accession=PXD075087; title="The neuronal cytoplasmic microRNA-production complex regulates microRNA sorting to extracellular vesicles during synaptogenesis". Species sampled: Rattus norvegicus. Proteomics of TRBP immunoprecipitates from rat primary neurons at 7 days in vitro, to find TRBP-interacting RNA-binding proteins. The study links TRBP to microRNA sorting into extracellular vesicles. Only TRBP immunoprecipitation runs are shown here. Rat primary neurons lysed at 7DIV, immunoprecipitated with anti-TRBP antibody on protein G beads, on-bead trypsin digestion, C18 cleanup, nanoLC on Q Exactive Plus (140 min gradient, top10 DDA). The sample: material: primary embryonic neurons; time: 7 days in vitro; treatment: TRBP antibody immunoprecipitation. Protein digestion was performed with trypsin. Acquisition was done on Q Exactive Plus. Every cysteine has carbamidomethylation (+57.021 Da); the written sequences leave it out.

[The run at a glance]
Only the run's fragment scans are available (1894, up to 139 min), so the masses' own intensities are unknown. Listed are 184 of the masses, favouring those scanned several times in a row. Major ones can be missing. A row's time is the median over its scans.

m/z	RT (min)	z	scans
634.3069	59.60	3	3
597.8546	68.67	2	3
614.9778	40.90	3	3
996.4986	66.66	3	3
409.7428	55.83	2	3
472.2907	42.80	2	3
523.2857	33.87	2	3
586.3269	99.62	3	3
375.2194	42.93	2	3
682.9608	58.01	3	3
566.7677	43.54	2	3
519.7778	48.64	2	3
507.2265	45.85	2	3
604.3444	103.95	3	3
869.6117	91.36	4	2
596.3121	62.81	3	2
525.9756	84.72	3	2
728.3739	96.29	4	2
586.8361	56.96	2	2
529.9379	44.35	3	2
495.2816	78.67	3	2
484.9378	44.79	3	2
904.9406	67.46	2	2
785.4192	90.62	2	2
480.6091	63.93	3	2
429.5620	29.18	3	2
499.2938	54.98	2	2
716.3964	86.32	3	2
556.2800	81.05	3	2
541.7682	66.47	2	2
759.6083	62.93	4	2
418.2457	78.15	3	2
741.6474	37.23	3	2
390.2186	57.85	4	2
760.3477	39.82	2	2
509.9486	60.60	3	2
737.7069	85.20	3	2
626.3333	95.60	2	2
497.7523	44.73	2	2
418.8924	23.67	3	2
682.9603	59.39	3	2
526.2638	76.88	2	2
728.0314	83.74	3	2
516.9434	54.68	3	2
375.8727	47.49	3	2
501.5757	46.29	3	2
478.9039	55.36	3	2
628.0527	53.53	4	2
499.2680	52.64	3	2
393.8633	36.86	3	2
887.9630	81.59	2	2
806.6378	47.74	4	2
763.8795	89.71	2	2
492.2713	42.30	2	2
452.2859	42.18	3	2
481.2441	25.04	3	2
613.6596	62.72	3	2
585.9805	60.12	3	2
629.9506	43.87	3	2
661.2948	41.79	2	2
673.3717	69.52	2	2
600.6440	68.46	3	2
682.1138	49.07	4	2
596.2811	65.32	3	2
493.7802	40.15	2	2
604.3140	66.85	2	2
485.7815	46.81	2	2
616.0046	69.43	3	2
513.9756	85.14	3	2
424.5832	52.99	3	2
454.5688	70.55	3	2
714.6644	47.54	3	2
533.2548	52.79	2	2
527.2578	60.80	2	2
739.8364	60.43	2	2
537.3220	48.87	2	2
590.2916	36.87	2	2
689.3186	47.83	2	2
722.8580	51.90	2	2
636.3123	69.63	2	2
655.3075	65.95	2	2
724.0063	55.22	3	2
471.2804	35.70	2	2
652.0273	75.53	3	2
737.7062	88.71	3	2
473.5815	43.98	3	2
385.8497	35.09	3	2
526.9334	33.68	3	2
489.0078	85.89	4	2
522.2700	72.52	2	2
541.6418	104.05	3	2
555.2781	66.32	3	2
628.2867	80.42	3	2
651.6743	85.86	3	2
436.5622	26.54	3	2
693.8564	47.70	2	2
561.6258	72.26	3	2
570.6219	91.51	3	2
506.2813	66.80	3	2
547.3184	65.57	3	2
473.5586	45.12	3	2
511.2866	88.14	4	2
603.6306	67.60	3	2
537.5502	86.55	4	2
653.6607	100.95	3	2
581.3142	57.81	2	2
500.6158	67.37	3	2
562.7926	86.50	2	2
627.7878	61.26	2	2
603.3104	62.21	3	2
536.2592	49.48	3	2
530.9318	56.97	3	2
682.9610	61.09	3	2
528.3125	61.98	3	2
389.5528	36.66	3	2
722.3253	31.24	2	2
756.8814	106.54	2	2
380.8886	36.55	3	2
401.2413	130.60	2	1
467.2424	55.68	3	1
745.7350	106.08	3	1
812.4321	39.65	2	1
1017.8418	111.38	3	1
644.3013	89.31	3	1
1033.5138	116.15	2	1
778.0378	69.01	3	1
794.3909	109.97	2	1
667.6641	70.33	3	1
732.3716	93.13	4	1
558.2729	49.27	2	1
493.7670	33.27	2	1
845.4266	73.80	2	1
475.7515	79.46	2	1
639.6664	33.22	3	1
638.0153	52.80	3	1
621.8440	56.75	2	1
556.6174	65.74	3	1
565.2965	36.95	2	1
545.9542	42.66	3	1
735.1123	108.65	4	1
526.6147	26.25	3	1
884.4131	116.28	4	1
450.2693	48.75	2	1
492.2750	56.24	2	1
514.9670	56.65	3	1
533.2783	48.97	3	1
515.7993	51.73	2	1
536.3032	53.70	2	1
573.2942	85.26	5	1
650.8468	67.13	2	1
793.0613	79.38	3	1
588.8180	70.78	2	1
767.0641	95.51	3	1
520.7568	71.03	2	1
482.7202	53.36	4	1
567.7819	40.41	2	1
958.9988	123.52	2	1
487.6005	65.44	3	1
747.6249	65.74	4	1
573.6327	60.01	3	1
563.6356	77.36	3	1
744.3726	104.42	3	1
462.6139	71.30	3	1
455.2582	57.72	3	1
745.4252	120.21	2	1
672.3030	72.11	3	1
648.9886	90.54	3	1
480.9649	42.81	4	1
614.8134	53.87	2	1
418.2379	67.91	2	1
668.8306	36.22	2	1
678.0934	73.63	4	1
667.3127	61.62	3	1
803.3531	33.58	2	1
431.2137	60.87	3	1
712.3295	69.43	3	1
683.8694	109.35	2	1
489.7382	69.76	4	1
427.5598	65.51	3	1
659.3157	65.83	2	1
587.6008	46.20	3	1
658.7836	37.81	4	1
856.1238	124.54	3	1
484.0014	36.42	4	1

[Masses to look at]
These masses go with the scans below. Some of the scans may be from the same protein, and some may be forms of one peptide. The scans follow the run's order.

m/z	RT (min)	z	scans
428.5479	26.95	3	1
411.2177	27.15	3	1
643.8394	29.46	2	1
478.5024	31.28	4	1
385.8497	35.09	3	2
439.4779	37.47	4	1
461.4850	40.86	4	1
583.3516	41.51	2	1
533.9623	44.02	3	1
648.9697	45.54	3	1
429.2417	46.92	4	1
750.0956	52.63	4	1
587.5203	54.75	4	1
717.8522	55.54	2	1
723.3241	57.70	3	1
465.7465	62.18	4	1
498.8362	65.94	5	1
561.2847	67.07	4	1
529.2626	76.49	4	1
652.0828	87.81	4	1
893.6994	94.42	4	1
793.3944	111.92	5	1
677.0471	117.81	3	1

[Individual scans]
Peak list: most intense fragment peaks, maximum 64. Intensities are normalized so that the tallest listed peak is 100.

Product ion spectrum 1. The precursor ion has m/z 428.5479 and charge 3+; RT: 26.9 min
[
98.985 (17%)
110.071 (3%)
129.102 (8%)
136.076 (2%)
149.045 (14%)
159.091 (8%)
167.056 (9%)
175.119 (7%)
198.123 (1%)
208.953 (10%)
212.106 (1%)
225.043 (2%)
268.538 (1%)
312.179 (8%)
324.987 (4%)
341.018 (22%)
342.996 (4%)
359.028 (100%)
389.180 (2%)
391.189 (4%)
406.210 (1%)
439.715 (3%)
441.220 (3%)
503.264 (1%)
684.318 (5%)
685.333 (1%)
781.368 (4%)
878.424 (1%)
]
Assignments: 175.119 [y1 +R] | 312.179 [y2 +H] | 441.220 [y3 +E] | 684.318 [y5 +GW] | 781.368 [y6 +P] | 391.189 [y6 2+] | 878.424 [y7 +P] | 439.715 [y7 2+] | 406.210 [b3 +KYN] | 503.264 [b4 +P] | 212.106 [y3-H2O 2+] | 389.180 [b3-NH3] | 110.071 [imm(H)] | 136.076 [imm(Y)] | 159.091 [imm(W)]
Peptide call: KYNPPGWEHR (prob. 99%)
Source protein: SET binding factor 1 (Sbf1, M0RAP5)

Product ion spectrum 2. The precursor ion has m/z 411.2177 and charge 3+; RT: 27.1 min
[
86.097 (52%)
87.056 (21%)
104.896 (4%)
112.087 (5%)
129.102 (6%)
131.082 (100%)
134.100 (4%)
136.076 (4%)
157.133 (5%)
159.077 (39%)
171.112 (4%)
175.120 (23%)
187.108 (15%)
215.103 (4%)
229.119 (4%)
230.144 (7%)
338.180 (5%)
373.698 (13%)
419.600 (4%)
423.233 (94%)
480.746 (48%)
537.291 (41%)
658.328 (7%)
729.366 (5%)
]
Assignments: 175.120 [y1 +R] | 230.144 [y3 2+ +QR] | 338.180 [y5 2+ +SE] | 373.698 [y6 2+ +A] | 423.233 [y7 2+ +V] | 480.746 [y8 2+ +D] | 537.291 [y9 2+ +L] | 159.077 [b2 +SA] | 658.328 [y5-NH3] | 729.366 [y6-NH3] | 131.082 [a2] | 171.112 [VA internal] | 187.108 [DV-CO internal] | 215.103 [DV internal] | 229.119 [LD internal] | 86.097 [imm(L/I)] | 112.087 [imm(R-NH3)]
Peptide call: SALDVASEQRR (prob. 99%)
Source protein: SET binding factor 1 (Sbf1, M0RAP5)

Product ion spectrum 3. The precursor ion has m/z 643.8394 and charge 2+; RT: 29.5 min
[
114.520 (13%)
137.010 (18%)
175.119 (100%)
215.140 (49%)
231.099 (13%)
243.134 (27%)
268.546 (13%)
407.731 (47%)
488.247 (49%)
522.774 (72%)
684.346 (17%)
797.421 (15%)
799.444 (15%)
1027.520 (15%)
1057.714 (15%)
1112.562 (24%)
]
Assignments: 175.119 [y1 +R] | 488.247 [y4 +PSE] | 407.731 [y7 2+ +LGR] | 522.774 [y9 2+ +TE] | 243.134 [b2 +LE] | 1112.562 [b10] | 684.346 [y6-NH3] | 797.421 [y7-NH3] | 1027.520 [y9-NH3] | 215.140 [a2] | 231.099 [ET internal]
Peptide call: LETELGRPSER (prob. 90%)
Source protein: SET binding factor 1 (Sbf1, M0RAP5)

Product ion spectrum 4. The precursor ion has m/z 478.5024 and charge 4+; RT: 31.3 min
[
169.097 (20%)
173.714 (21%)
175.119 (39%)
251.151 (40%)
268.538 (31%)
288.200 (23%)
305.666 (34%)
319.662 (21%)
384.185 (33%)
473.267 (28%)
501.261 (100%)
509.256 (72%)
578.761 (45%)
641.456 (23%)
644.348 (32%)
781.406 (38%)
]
Assignments: 175.119 [y1 +R] | 644.348 [y5] | 781.406 [y6 +H] | 501.261 [b4] | 319.662 [b5 2+ +H] | 384.185 [b6 2+ +E] | 509.256 [b8 2+ +LH] | 473.267 [a4] | 251.151 [LH internal]
Peptide call: RCLAHELHLHVQQNR (prob. 99%)
Source protein: SET binding factor 1 (Sbf1, M0RAP5)

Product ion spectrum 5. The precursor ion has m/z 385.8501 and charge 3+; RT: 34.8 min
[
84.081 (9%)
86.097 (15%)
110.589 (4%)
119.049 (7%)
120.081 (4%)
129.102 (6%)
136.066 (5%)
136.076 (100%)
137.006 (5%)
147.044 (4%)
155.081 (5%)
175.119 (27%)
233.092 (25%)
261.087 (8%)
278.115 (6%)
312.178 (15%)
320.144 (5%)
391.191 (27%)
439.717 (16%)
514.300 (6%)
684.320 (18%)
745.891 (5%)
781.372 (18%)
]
Relative to scan 1, the neutral mass is about 128.09 Da lighter. The peaks in common include that scan's y1, y2, y5, y6, y6 2+ and y7 2+. Shifted by that mass: scan 1's b3 to 278.115 (b2 here).
Assignments: 175.119 [y1 +R] | 312.178 [y2 +H] | 684.320 [y5 +GWE] | 781.372 [y6 +P] | 391.191 [y6 2+] | 439.717 [y7 2+ +P] | 278.115 [b2 +YN] | 261.087 [b2-NH3] | 155.081 [PG internal] | 136.076 [imm(Y)]
Peptide call: YNPPGWEHR (prob. 99%)
Source protein: SET binding factor 1 (Sbf1, M0RAP5)

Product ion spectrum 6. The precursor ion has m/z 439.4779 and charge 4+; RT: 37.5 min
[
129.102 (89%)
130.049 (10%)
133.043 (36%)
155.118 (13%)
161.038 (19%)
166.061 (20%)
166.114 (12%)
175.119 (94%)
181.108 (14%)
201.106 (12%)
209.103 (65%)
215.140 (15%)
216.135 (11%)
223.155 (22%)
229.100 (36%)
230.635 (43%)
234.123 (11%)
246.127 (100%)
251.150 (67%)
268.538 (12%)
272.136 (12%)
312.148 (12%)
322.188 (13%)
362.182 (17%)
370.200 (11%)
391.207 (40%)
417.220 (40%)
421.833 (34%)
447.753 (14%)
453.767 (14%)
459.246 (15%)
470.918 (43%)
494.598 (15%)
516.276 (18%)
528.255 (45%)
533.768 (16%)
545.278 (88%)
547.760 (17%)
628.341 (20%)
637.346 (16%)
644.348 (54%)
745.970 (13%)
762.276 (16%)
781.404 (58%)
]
Relative to scan 4, the neutral mass is about 156.10 Da lighter. Shared peaks include scan 4's y1, y5 and y6.
Assignments: 175.119 [y1 +R] | 417.220 [y3 +QN] | 545.278 [y4 +Q] | 644.348 [y5 +V] | 781.404 [y6 +H] | 391.207 [y6 2+] | 447.753 [y7 2+ +L] | 516.276 [y8 2+ +H] | 637.346 [y10 2+ +EL] | 470.918 [y11 3+ +H] | 494.598 [y12 3+ +A] | 272.136 [y2-NH3] | 528.255 [y4-NH3] | 628.341 [y10-H2O 2+] | 133.043 [a1] | 246.127 [a2] | 181.108 [AH-CO internal] | 209.103 [AH internal] | 223.155 [LH-CO internal] | 251.150 [LH internal] | 322.188 [LAH internal]
Peptide call: CLAHELHLHVQQNR (prob. 99%)
Source protein: SET binding factor 1 (Sbf1, M0RAP5)

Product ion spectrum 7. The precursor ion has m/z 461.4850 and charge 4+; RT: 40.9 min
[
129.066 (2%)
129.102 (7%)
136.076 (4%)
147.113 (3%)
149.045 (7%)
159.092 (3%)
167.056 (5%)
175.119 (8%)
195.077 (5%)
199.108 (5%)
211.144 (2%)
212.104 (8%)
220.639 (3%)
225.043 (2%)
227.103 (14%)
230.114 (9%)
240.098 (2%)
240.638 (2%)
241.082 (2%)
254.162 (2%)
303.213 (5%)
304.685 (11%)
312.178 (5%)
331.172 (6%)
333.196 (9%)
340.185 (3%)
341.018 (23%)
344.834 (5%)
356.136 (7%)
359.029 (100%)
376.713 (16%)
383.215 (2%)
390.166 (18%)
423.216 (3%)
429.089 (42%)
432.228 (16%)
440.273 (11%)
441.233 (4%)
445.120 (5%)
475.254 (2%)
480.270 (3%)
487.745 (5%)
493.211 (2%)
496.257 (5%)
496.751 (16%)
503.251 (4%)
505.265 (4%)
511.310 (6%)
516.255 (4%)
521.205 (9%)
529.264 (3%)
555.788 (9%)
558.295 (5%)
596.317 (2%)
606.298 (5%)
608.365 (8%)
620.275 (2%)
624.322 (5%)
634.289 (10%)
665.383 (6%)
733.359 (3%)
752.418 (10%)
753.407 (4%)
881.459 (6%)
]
Assignments: 147.113 [y1 +K] | 303.213 [y2 +R] | 440.273 [y3 +H] | 220.639 [y3 2+] | 511.310 [y4 +A] | 608.365 [y5 +P] | 304.685 [y5 2+] | 665.383 [y6 +G] | 333.196 [y6 2+] | 752.418 [y7 +S] | 376.713 [y7 2+] | 881.459 [y8 +E] | 441.233 [y8 2+] | 505.265 [y9 2+ +Q] | 555.788 [y10 2+ +T] | 211.144 [b2 +LP] | 340.185 [b3 +E] | 503.251 [b4 +Y] | 634.289 [b5 +M] | 733.359 [b6 +V] | 129.102 [y1-H2O] | 432.228 [y8-H2O 2+] | 496.257 [y9-H2O 2+] | 496.751 [y9-NH3 2+] | 596.317 [y11-H2O 2+] | 475.254 [a4] | 606.298 [a5] | 390.166 [PEY internal] | 521.205 [PEYM internal] | 620.275 [PEYMV internal] | 136.076 [imm(Y)]
Peptide call: LPEYMVTQESGPAHRK (prob. 99%)
Source protein: RISC-loading complex subunit TARBP2 (Tarbp2, Q3SWU0)

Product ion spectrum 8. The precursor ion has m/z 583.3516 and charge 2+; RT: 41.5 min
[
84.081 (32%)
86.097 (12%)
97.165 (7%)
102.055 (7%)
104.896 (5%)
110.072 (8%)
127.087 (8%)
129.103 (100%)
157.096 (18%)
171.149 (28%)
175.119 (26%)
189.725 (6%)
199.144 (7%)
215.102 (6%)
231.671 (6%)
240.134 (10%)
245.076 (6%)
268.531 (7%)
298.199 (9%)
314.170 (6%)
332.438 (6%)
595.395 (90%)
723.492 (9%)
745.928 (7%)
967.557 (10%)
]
Assignments: 175.119 [y1 +R] | 595.395 [y5] | 298.199 [y5 2+] | 723.492 [y6 +K] | 967.557 [y8 +DE] | 199.144 [b2 +VV] | 314.170 [b3 +D] | 171.149 [a2] | 215.102 [VD internal] | 245.076 [DE internal] | 84.081 [imm(K-NH3)] | 86.097 [imm(L/I)] | 102.055 [imm(E)]
Peptide call: VVDEKPPIIR (prob. 99%)
Source protein: Apoptotic chromatin condensation inducer in the nucleus (Acin1, E9PST5)

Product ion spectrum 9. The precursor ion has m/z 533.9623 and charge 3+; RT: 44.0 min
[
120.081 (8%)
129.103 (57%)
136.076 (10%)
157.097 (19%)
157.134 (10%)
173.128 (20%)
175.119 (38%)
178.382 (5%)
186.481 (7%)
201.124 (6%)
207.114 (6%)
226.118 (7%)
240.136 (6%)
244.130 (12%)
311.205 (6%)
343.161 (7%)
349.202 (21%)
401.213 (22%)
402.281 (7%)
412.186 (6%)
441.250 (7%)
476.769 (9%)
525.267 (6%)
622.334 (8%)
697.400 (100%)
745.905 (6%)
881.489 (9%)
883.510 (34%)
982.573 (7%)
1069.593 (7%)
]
Assignments: 175.119 [y1 +R] | 401.213 [y3 +PE] | 697.400 [y6 +PAK] | 349.202 [y6 2+] | 883.510 [y8 +SV] | 982.573 [y9 +V] | 1069.593 [y10 +S] | 622.334 [y12 2+ +SS] | 157.097 [b2 +VG] | 244.130 [b3 +S] | 226.118 [b3-H2O] | 129.103 [a2] | 173.128 [SL-CO internal] | 201.124 [SL internal]
Peptide call: VGSLSSSVSVPAKPER (prob. 99%)
Source protein: Zinc finger CCCH domain-containing protein 14 (Zc3h14, Q7TMD5)

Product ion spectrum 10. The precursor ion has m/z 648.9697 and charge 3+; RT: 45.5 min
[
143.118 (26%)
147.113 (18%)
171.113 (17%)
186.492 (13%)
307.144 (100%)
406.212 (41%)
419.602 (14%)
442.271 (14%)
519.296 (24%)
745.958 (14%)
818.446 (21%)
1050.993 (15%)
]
Assignments: 147.113 [y1 +K] | 307.144 [y2 +C] | 406.212 [y3 +V] | 519.296 [y4 +I] | 818.446 [y7 +GIE] | 171.113 [b2 +IG] | 143.118 [a2]
Peptide call: IGAQSHGDNSCGIEIVCK (prob. 90%)
Source protein: phosphatidylinositol-3,5-bisphosphate 3-phosphatase (Mtmr1, A0A8I5Y1D5)

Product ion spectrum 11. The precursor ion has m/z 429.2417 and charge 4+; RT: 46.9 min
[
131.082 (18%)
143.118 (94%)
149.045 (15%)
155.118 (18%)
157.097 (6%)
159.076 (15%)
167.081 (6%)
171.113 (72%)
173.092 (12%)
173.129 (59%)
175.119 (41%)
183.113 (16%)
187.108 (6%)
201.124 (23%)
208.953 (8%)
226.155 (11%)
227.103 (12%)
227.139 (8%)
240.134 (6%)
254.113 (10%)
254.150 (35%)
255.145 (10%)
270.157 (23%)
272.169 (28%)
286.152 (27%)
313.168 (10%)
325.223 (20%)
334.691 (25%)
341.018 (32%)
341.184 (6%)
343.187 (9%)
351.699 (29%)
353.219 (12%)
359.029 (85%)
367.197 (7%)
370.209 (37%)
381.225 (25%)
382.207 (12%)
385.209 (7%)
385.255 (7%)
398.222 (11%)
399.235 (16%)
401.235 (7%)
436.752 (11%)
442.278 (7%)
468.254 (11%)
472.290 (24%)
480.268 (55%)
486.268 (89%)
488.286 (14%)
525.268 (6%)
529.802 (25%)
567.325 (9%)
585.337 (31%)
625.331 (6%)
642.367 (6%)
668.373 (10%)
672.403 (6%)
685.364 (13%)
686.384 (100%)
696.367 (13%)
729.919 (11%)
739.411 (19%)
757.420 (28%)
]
Assignments: 175.119 [y1 +R] | 351.699 [y5 2+] | 401.235 [y6 2+ +V] | 436.752 [y7 2+ +A] | 480.268 [y8 2+ +S] | 529.802 [y9 2+ +V] | 729.919 [y13 2+] | 159.076 [b2 +GT] | 685.364 [y5-NH3] | 343.187 [y5-NH3 2+] | 525.268 [b6-H2O] | 131.082 [a2]
Peptide call: GTPSSLLVSAVPHHRR (prob. 99%)
Source protein: SET binding factor 1 (Sbf1, M0RAP5)

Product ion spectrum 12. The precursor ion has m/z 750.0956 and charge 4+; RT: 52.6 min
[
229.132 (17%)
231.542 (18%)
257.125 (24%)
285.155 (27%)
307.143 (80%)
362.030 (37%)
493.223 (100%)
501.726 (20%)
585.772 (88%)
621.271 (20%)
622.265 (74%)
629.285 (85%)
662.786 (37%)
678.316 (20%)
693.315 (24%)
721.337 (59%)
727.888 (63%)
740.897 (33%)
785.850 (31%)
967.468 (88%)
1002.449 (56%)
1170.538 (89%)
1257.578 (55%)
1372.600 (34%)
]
Assignments: 307.143 [y2 +CK] | 493.223 [y3 +W] | 622.265 [y4 +E] | 721.337 [y5 +V] | 1002.449 [y8 +GSH] | 501.726 [y8 2+] | 1170.538 [y10 +PA] | 585.772 [y10 2+] | 1257.578 [y11 +S] | 629.285 [y11 2+] | 1372.600 [y12 +D] | 693.315 [y26 4+] | 285.155 [b4] | 967.468 [b11] | 257.125 [AGGA internal]
Peptide call: VAGGASGSSRHPSMETLDSPAGSHVEWCK (prob. 90%)
Source protein: phosphatidylinositol-3,5-bisphosphate 3-phosphatase (Mtmr1, A0A8I5Y1D5)

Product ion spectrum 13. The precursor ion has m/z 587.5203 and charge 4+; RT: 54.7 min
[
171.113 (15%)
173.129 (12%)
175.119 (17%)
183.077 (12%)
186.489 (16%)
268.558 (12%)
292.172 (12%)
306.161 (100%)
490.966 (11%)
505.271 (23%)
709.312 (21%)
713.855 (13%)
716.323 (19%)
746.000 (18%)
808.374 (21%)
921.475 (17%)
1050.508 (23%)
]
Against scan 10, this peptide measures about 402.16 Da heavier. Shared peaks include scan 10's b2. Moved by the same mass: that scan's y2 to 709.312 (y5 here), y3 to 808.374 (y6 here), y4 to 921.475 (y7 here).
Assignments: 175.119 [y1 +R] | 306.161 [y2 +M] | 709.312 [y5 +CKD] | 808.374 [y6 +V] | 921.475 [y7 +I] | 1050.508 [y8 +E] | 171.113 [b2 +IG]
Peptide call: IGAQSHGDNSCGIEIVCKDMR (prob. 90%)
Source protein: phosphatidylinositol-3,5-bisphosphate 3-phosphatase (Mtmr1, A0A8I5Y1D5)

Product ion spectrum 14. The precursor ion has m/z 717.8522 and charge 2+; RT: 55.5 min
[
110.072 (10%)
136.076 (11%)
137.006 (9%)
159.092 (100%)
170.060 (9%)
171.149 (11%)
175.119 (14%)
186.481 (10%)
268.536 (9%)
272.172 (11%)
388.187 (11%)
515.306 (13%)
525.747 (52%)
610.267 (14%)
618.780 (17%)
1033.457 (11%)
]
Assignments: 175.119 [y1 +R] | 272.172 [y2 +P] | 515.306 [y4 +SR] | 525.747 [y8 2+] | 618.780 [y9 2+ +W] | 1033.457 [y8-NH3] | 610.267 [y9-NH3 2+] | 171.149 [a2] | 136.076 [imm(Y)] | 159.092 [imm(W)]
Peptide call: VVWPCYDSRPR (prob. 99%)
Source protein: SET binding factor 1 (Sbf1, M0RAP5)

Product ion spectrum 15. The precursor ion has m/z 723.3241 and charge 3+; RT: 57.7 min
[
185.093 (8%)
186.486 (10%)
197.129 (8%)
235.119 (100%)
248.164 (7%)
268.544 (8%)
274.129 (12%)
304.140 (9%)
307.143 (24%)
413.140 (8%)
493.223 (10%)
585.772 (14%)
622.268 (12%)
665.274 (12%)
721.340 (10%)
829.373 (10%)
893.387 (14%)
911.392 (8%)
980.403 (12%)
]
Against scan 12, the neutral mass is about 829.40 Da lighter. The peaks in common include scan 12's y2, y3, y4, y5 and y10 2+.
Assignments: 307.143 [y2 +CK] | 493.223 [y3 +W] | 622.268 [y4 +E] | 721.340 [y5 +V] | 585.772 [y10 2+] | 235.119 [b2 +HP] | 911.392 [b8] | 304.140 [b3-H2O] | 665.274 [b6-H2O] | 893.387 [b8-H2O] | 829.373 [b16-H2O 2+] | 185.093 [PS internal]
Peptide call: HPSMETLDSPAGSHVEWCK (prob. 90%)
Source protein: phosphatidylinositol-3,5-bisphosphate 3-phosphatase (Mtmr1, A0A8I5Y1D5)

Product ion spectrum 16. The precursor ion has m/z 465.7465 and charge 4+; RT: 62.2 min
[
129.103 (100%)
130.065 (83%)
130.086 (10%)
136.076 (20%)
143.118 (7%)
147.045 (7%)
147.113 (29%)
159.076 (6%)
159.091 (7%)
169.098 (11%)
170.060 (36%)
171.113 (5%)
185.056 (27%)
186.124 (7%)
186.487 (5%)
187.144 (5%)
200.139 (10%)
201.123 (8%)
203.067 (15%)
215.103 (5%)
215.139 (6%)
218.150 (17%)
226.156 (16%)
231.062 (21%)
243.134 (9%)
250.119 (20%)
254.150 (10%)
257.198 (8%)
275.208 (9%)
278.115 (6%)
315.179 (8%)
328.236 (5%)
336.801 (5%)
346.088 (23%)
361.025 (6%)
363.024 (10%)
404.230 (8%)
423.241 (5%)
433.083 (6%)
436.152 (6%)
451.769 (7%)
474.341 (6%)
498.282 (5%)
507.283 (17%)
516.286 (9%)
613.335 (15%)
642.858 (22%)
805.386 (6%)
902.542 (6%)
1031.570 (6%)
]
Assignments: 147.113 [y1 +K] | 275.208 [y2 +K] | 474.341 [y4 +AK] | 451.769 [y8 2+] | 1031.570 [y9 +E] | 516.286 [y9 2+] | 215.103 [b2 +VD] | 129.103 [y1-H2O] | 130.086 [y1-NH3] | 257.198 [y2-H2O] | 507.283 [y9-H2O 2+] | 642.858 [y12-H2O 2+]
Peptide call: VDDDLGTIEGLEEAKKK (prob. 90%)
Source protein: Myosin-10 (Myh10, Q9JLT0)

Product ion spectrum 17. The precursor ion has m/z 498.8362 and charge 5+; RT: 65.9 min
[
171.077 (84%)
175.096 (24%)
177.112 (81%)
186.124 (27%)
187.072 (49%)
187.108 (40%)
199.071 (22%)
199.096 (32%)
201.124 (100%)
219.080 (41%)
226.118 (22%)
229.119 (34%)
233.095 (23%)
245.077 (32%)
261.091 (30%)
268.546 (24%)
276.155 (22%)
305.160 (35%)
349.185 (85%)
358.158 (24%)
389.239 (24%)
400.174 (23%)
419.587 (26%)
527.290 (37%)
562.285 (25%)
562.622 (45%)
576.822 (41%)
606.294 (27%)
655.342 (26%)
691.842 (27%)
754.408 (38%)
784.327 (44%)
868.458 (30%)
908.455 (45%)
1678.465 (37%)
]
Assignments: 276.155 [y2 +EK] | 389.239 [y3 +L] | 655.342 [y5 +HE] | 754.408 [y6 +V] | 868.458 [y7 +N] | 527.290 [y9 2+ +GK] | 576.822 [y10 2+ +V] | 691.842 [y12 2+ +DD] | 562.285 [y15 3+ +SSK] | 908.455 [y16 2+ +M] | 187.072 [b2 +AD] | 358.158 [EDL internal] | 562.622 [y15 3+ isotope]
Peptide call: ADMEDLMSSKDDVGKNVHELEK (prob. 99%)
Source protein: Myosin-10 (Myh10, Q9JLT0)

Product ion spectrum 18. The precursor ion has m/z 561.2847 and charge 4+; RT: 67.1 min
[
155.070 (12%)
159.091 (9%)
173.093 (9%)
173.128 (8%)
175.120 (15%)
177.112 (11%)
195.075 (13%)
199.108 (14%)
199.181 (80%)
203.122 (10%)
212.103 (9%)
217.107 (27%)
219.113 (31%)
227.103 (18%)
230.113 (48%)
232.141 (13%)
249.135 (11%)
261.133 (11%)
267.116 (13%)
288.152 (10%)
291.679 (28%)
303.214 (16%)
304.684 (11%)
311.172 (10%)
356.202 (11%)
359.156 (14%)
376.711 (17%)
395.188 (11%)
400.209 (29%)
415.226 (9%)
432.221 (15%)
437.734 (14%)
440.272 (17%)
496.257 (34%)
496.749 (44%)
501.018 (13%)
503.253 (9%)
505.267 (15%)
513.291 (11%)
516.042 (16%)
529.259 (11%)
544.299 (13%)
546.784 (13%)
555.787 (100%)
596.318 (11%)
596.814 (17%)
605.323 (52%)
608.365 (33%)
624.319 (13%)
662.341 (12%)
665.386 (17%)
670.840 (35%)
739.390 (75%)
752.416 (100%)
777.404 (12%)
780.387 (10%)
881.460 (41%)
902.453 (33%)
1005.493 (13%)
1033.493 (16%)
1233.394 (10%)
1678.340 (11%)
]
Against scan 7, this peptide measures about 399.20 Da heavier. Shared peaks include scan 7's y5, y5 2+, y6, y7, y7 2+, y8, y9 2+ and y10 2+. Moved by the same mass: that scan's b3 to 739.390 (b6 here), b4 to 902.453 (b7 here), b5 to 1033.493 (b8 here).
Assignments: 303.214 [y2 +RK] | 440.272 [y3 +H] | 608.365 [y5 +PA] | 304.684 [y5 2+] | 665.386 [y6 +G] | 752.416 [y7 +S] | 376.711 [y7 2+] | 881.460 [y8 +E] | 505.267 [y9 2+ +Q] | 555.787 [y10 2+ +T] | 605.323 [y11 2+ +V] | 670.840 [y12 2+ +M] | 400.209 [b3 +GWR] | 513.291 [b4 +L] | 739.390 [b6 +PE] | 902.453 [b7 +Y] | 1033.493 [b8 +M] | 496.749 [y9-NH3 2+] | 546.784 [y10-H2O 2+] | 596.318 [y11-H2O 2+] | 596.814 [y11-NH3 2+] | 1005.493 [a8] | 199.108 [PE-CO internal] | 212.103 [TQ-H2O internal] | 227.103 [PE internal] | 230.113 [TQ internal] | 359.156 [TQE internal] | 503.253 [LPEY internal] | 159.091 [imm(W)]
Peptide call: GWRLPEYMVTQESGPAHRK (prob. 99%)
Source protein: RISC-loading complex subunit TARBP2 (Tarbp2, Q3SWU0)

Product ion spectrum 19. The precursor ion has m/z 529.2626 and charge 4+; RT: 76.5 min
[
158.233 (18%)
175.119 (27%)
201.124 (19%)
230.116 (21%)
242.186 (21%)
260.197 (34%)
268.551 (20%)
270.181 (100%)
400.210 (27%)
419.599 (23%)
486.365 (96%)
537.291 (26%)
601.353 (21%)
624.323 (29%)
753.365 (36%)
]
Compared with scan 18, this peptide measures about 128.09 Da lighter. Shared peaks include that scan's b3. Shifted by that mass: that scan's y6 to 537.291 (y5 here), y7 to 624.323 (y6 here), y8 to 753.365 (y7 here).
Assignments: 175.119 [y1 +R] | 537.291 [y5] | 624.323 [y6 +S] | 753.365 [y7 +E] | 400.210 [b3 +GWR]
Peptide call: GWRLPEYMVTQESGPAHR (prob. 90%)
Source protein: RISC-loading complex subunit TARBP2 (Tarbp2, Q3SWU0)

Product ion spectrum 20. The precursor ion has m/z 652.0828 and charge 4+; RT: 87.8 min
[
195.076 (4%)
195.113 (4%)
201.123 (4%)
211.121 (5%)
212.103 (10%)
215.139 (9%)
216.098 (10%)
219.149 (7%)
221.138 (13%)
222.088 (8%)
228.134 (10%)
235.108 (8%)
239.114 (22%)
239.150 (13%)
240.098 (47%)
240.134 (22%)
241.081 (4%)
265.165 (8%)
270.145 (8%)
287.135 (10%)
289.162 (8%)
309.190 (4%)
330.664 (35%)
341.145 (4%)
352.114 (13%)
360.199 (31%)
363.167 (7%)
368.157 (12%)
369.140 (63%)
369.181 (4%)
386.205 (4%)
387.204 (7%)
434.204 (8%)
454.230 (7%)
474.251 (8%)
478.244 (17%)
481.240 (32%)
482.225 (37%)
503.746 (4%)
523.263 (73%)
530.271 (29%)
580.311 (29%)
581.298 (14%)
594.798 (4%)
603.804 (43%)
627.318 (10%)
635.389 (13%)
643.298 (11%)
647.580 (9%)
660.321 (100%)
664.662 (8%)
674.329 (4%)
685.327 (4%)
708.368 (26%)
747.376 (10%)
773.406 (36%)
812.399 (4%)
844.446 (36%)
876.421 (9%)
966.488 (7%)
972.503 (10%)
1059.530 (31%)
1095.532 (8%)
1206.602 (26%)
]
Assignments: 289.162 [y2 +NR] | 360.199 [y3 +A] | 523.263 [y4 +Y] | 660.321 [y5 +H] | 330.664 [y5 2+] | 773.406 [y6 +I] | 387.204 [y6 2+] | 844.446 [y7 +A] | 972.503 [y8 +Q] | 1059.530 [y9 +S] | 530.271 [y9 2+] | 1206.602 [y10 +F] | 603.804 [y10 2+] | 747.376 [y13 2+ +STV] | 876.421 [y15 2+ +EE] | 627.318 [y16 3+ +K] | 643.298 [y5-NH3] | 478.244 [y8-NH3 2+] | 594.798 [y10-H2O 2+] | 239.114 [b2-H2O] | 240.098 [b2-NH3] | 368.157 [b3-H2O] | 369.140 [b3-NH3] | 481.240 [b4-H2O] | 482.225 [b4-NH3] | 580.311 [b5-H2O] | 581.298 [b5-NH3] | 708.368 [b6-H2O] | 966.488 [b8-NH3] | 1095.532 [b9-NH3] | 647.580 [p-H2O 4+] | 201.123 [TV internal] | 216.098 [SQ internal] | 228.134 [VQ internal] | 235.108 [FS internal] | 287.135 [SQA internal] | 363.167 [FSQ internal] | 386.205 [QKE internal] | 434.204 [FSQA internal]
Peptide call: QQELVQKEESTVFSQAIHYANR (prob. 99%)
Source protein: SET binding factor 1 (Sbf1, M0RAP5)

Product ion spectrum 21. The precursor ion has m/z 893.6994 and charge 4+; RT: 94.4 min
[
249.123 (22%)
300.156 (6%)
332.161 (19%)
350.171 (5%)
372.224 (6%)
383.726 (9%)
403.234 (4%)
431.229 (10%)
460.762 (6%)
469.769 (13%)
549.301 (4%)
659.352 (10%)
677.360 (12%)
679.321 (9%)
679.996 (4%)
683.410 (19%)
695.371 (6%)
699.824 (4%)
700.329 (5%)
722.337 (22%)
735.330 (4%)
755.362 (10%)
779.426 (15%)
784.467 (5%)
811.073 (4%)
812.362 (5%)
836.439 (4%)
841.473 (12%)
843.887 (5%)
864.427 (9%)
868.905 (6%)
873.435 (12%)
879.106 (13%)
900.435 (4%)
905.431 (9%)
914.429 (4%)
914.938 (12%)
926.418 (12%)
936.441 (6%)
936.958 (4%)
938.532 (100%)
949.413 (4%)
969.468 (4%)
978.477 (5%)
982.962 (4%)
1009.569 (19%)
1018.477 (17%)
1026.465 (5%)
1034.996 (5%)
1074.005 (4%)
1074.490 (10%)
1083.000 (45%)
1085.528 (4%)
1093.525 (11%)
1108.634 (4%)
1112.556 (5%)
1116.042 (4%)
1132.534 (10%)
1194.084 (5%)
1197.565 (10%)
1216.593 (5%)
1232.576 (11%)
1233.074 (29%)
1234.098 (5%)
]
Assignments: 372.224 [y4] | 683.410 [y7 +PTI] | 841.473 [y9 +GT] | 938.532 [y10 +P] | 469.769 [y10 2+] | 1009.569 [y11 +A] | 1108.634 [y12 +V] | 949.413 [b7] | 812.362 [b13 2+] | 868.905 [b14 2+ +I] | 926.418 [b15 2+ +D] | 982.962 [b16 2+ +L] | 1018.477 [b17 2+ +A] | 679.321 [b17 3+] | 1083.000 [b18 2+ +E] | 722.337 [b18 3+] | 1132.534 [b19 2+ +V] | 755.362 [b19 3+] | 1232.576 [b21 2+ +EA] | 383.726 [y8-H2O 2+] | 460.762 [y10-H2O 2+] | 1074.005 [b18-H2O 2+] | 1074.490 [b18-NH3 2+] | 300.156 [DLA internal] | 1233.074 [b21 2+ isotope]
Peptide call: YYDHRVDTECKGVIDLAEVEAVAPGTPTIGAPK (prob. 99%)
Source protein: SET binding factor 1 (Sbf1, M0RAP5)

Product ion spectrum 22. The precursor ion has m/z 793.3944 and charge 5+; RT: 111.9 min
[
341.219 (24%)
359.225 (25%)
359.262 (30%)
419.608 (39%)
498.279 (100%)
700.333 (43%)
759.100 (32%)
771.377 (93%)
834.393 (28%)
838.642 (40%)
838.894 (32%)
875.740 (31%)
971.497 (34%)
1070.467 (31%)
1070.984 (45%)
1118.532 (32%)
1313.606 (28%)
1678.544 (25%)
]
Assignments: 498.279 [y4] | 700.333 [y6 +SD] | 771.377 [y7 +A] | 971.497 [y9 +SL] | 341.219 [LLN internal]
Peptide call: ATLLNVPDLSDSIHSANASERDDISEIQSLASDHSVR (prob. 60%)
Source protein: Tight junction protein ZO-1 (Tjp1, A0A0G2K2P5), if the peptide is right

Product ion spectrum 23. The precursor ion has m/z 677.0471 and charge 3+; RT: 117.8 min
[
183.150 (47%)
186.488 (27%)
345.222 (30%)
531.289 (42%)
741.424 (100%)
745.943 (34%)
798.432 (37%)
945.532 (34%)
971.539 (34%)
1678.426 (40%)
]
Assignments: 345.222 [y3 +VAR] | 531.289 [y5 +AD] | 741.424 [y7 +PI] | 798.432 [y8 +G] | 945.532 [y9 +F] | 971.539 [b9]
Peptide call: EAGFLRPVTIFGPIADVAR (prob. 90%)
Source protein: Tight junction protein ZO-1 (Tjp1, A0A0G2K2P5)

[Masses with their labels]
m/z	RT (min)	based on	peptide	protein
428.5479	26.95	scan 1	KYNPPGWEHR	Sbf1
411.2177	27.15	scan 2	SALDVASEQRR	Sbf1
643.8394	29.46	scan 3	LETELGRPSER	Sbf1
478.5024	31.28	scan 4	RCLAHELHLHVQQNR	Sbf1
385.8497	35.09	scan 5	YNPPGWEHR	Sbf1
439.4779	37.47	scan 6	CLAHELHLHVQQNR	Sbf1
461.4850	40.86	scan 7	LPEYMVTQESGPAHRK	Tarbp2
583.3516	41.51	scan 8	VVDEKPPIIR	Acin1
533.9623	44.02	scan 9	VGSLSSSVSVPAKPER	Zc3h14
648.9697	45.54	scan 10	IGAQSHGDNSCGIEIVCK	Mtmr1
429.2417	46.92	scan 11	GTPSSLLVSAVPHHRR	Sbf1
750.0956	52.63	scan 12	VAGGASGSSRHPSMETLDSPAGSHVEWCK	Mtmr1
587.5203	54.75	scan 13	IGAQSHGDNSCGIEIVCKDMR	Mtmr1
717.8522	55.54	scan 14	VVWPCYDSRPR	Sbf1
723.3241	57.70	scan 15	HPSMETLDSPAGSHVEWCK	Mtmr1
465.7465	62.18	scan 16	VDDDLGTIEGLEEAKKK	Myh10
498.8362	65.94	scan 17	ADMEDLMSSKDDVGKNVHELEK	Myh10
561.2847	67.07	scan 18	GWRLPEYMVTQESGPAHRK	Tarbp2
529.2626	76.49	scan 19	GWRLPEYMVTQESGPAHR	Tarbp2
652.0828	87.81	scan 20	QQELVQKEESTVFSQAIHYANR	Sbf1
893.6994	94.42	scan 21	YYDHRVDTECKGVIDLAEVEAVAPGTPTIGAPK	Sbf1
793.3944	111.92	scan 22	ATLLNVPDLSDSIHSANASERDDISEIQSLASDHSVR (uncertain)	Tjp1, if the peptide is right
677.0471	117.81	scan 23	EAGFLRPVTIFGPIADVAR	Tjp1

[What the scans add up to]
- Scans 1, 2, 3, 4, 5, 6, 11, 14, 20 and 21: 10 peptides of SET binding factor 1 (Sbf1, M0RAP5). These scans cover residues 599-613, 722-732, 742-763, 1072-1081, 1660-1670, 1686-1696, 1718-1733 and 1820-1852 of its 1893 residues.
- Scans 7, 18 and 19: 3 peptides of RISC-loading complex subunit TARBP2 (Tarbp2, Q3SWU0). These scans cover residues 171-189 of its 365 residues.
- Scans 10, 12, 13 and 15: 4 peptides of phosphatidylinositol-3,5-bisphosphate 3-phosphatase (Mtmr1, A0A8I5Y1D5). These scans cover residues 30-58 and 184-204 of its 689 residues.
- Scans 16 and 17: 2 peptides of Myosin-10 (Myh10, Q9JLT0). These scans cover residues 1380-1396 and 1511-1532 of its 1976 residues.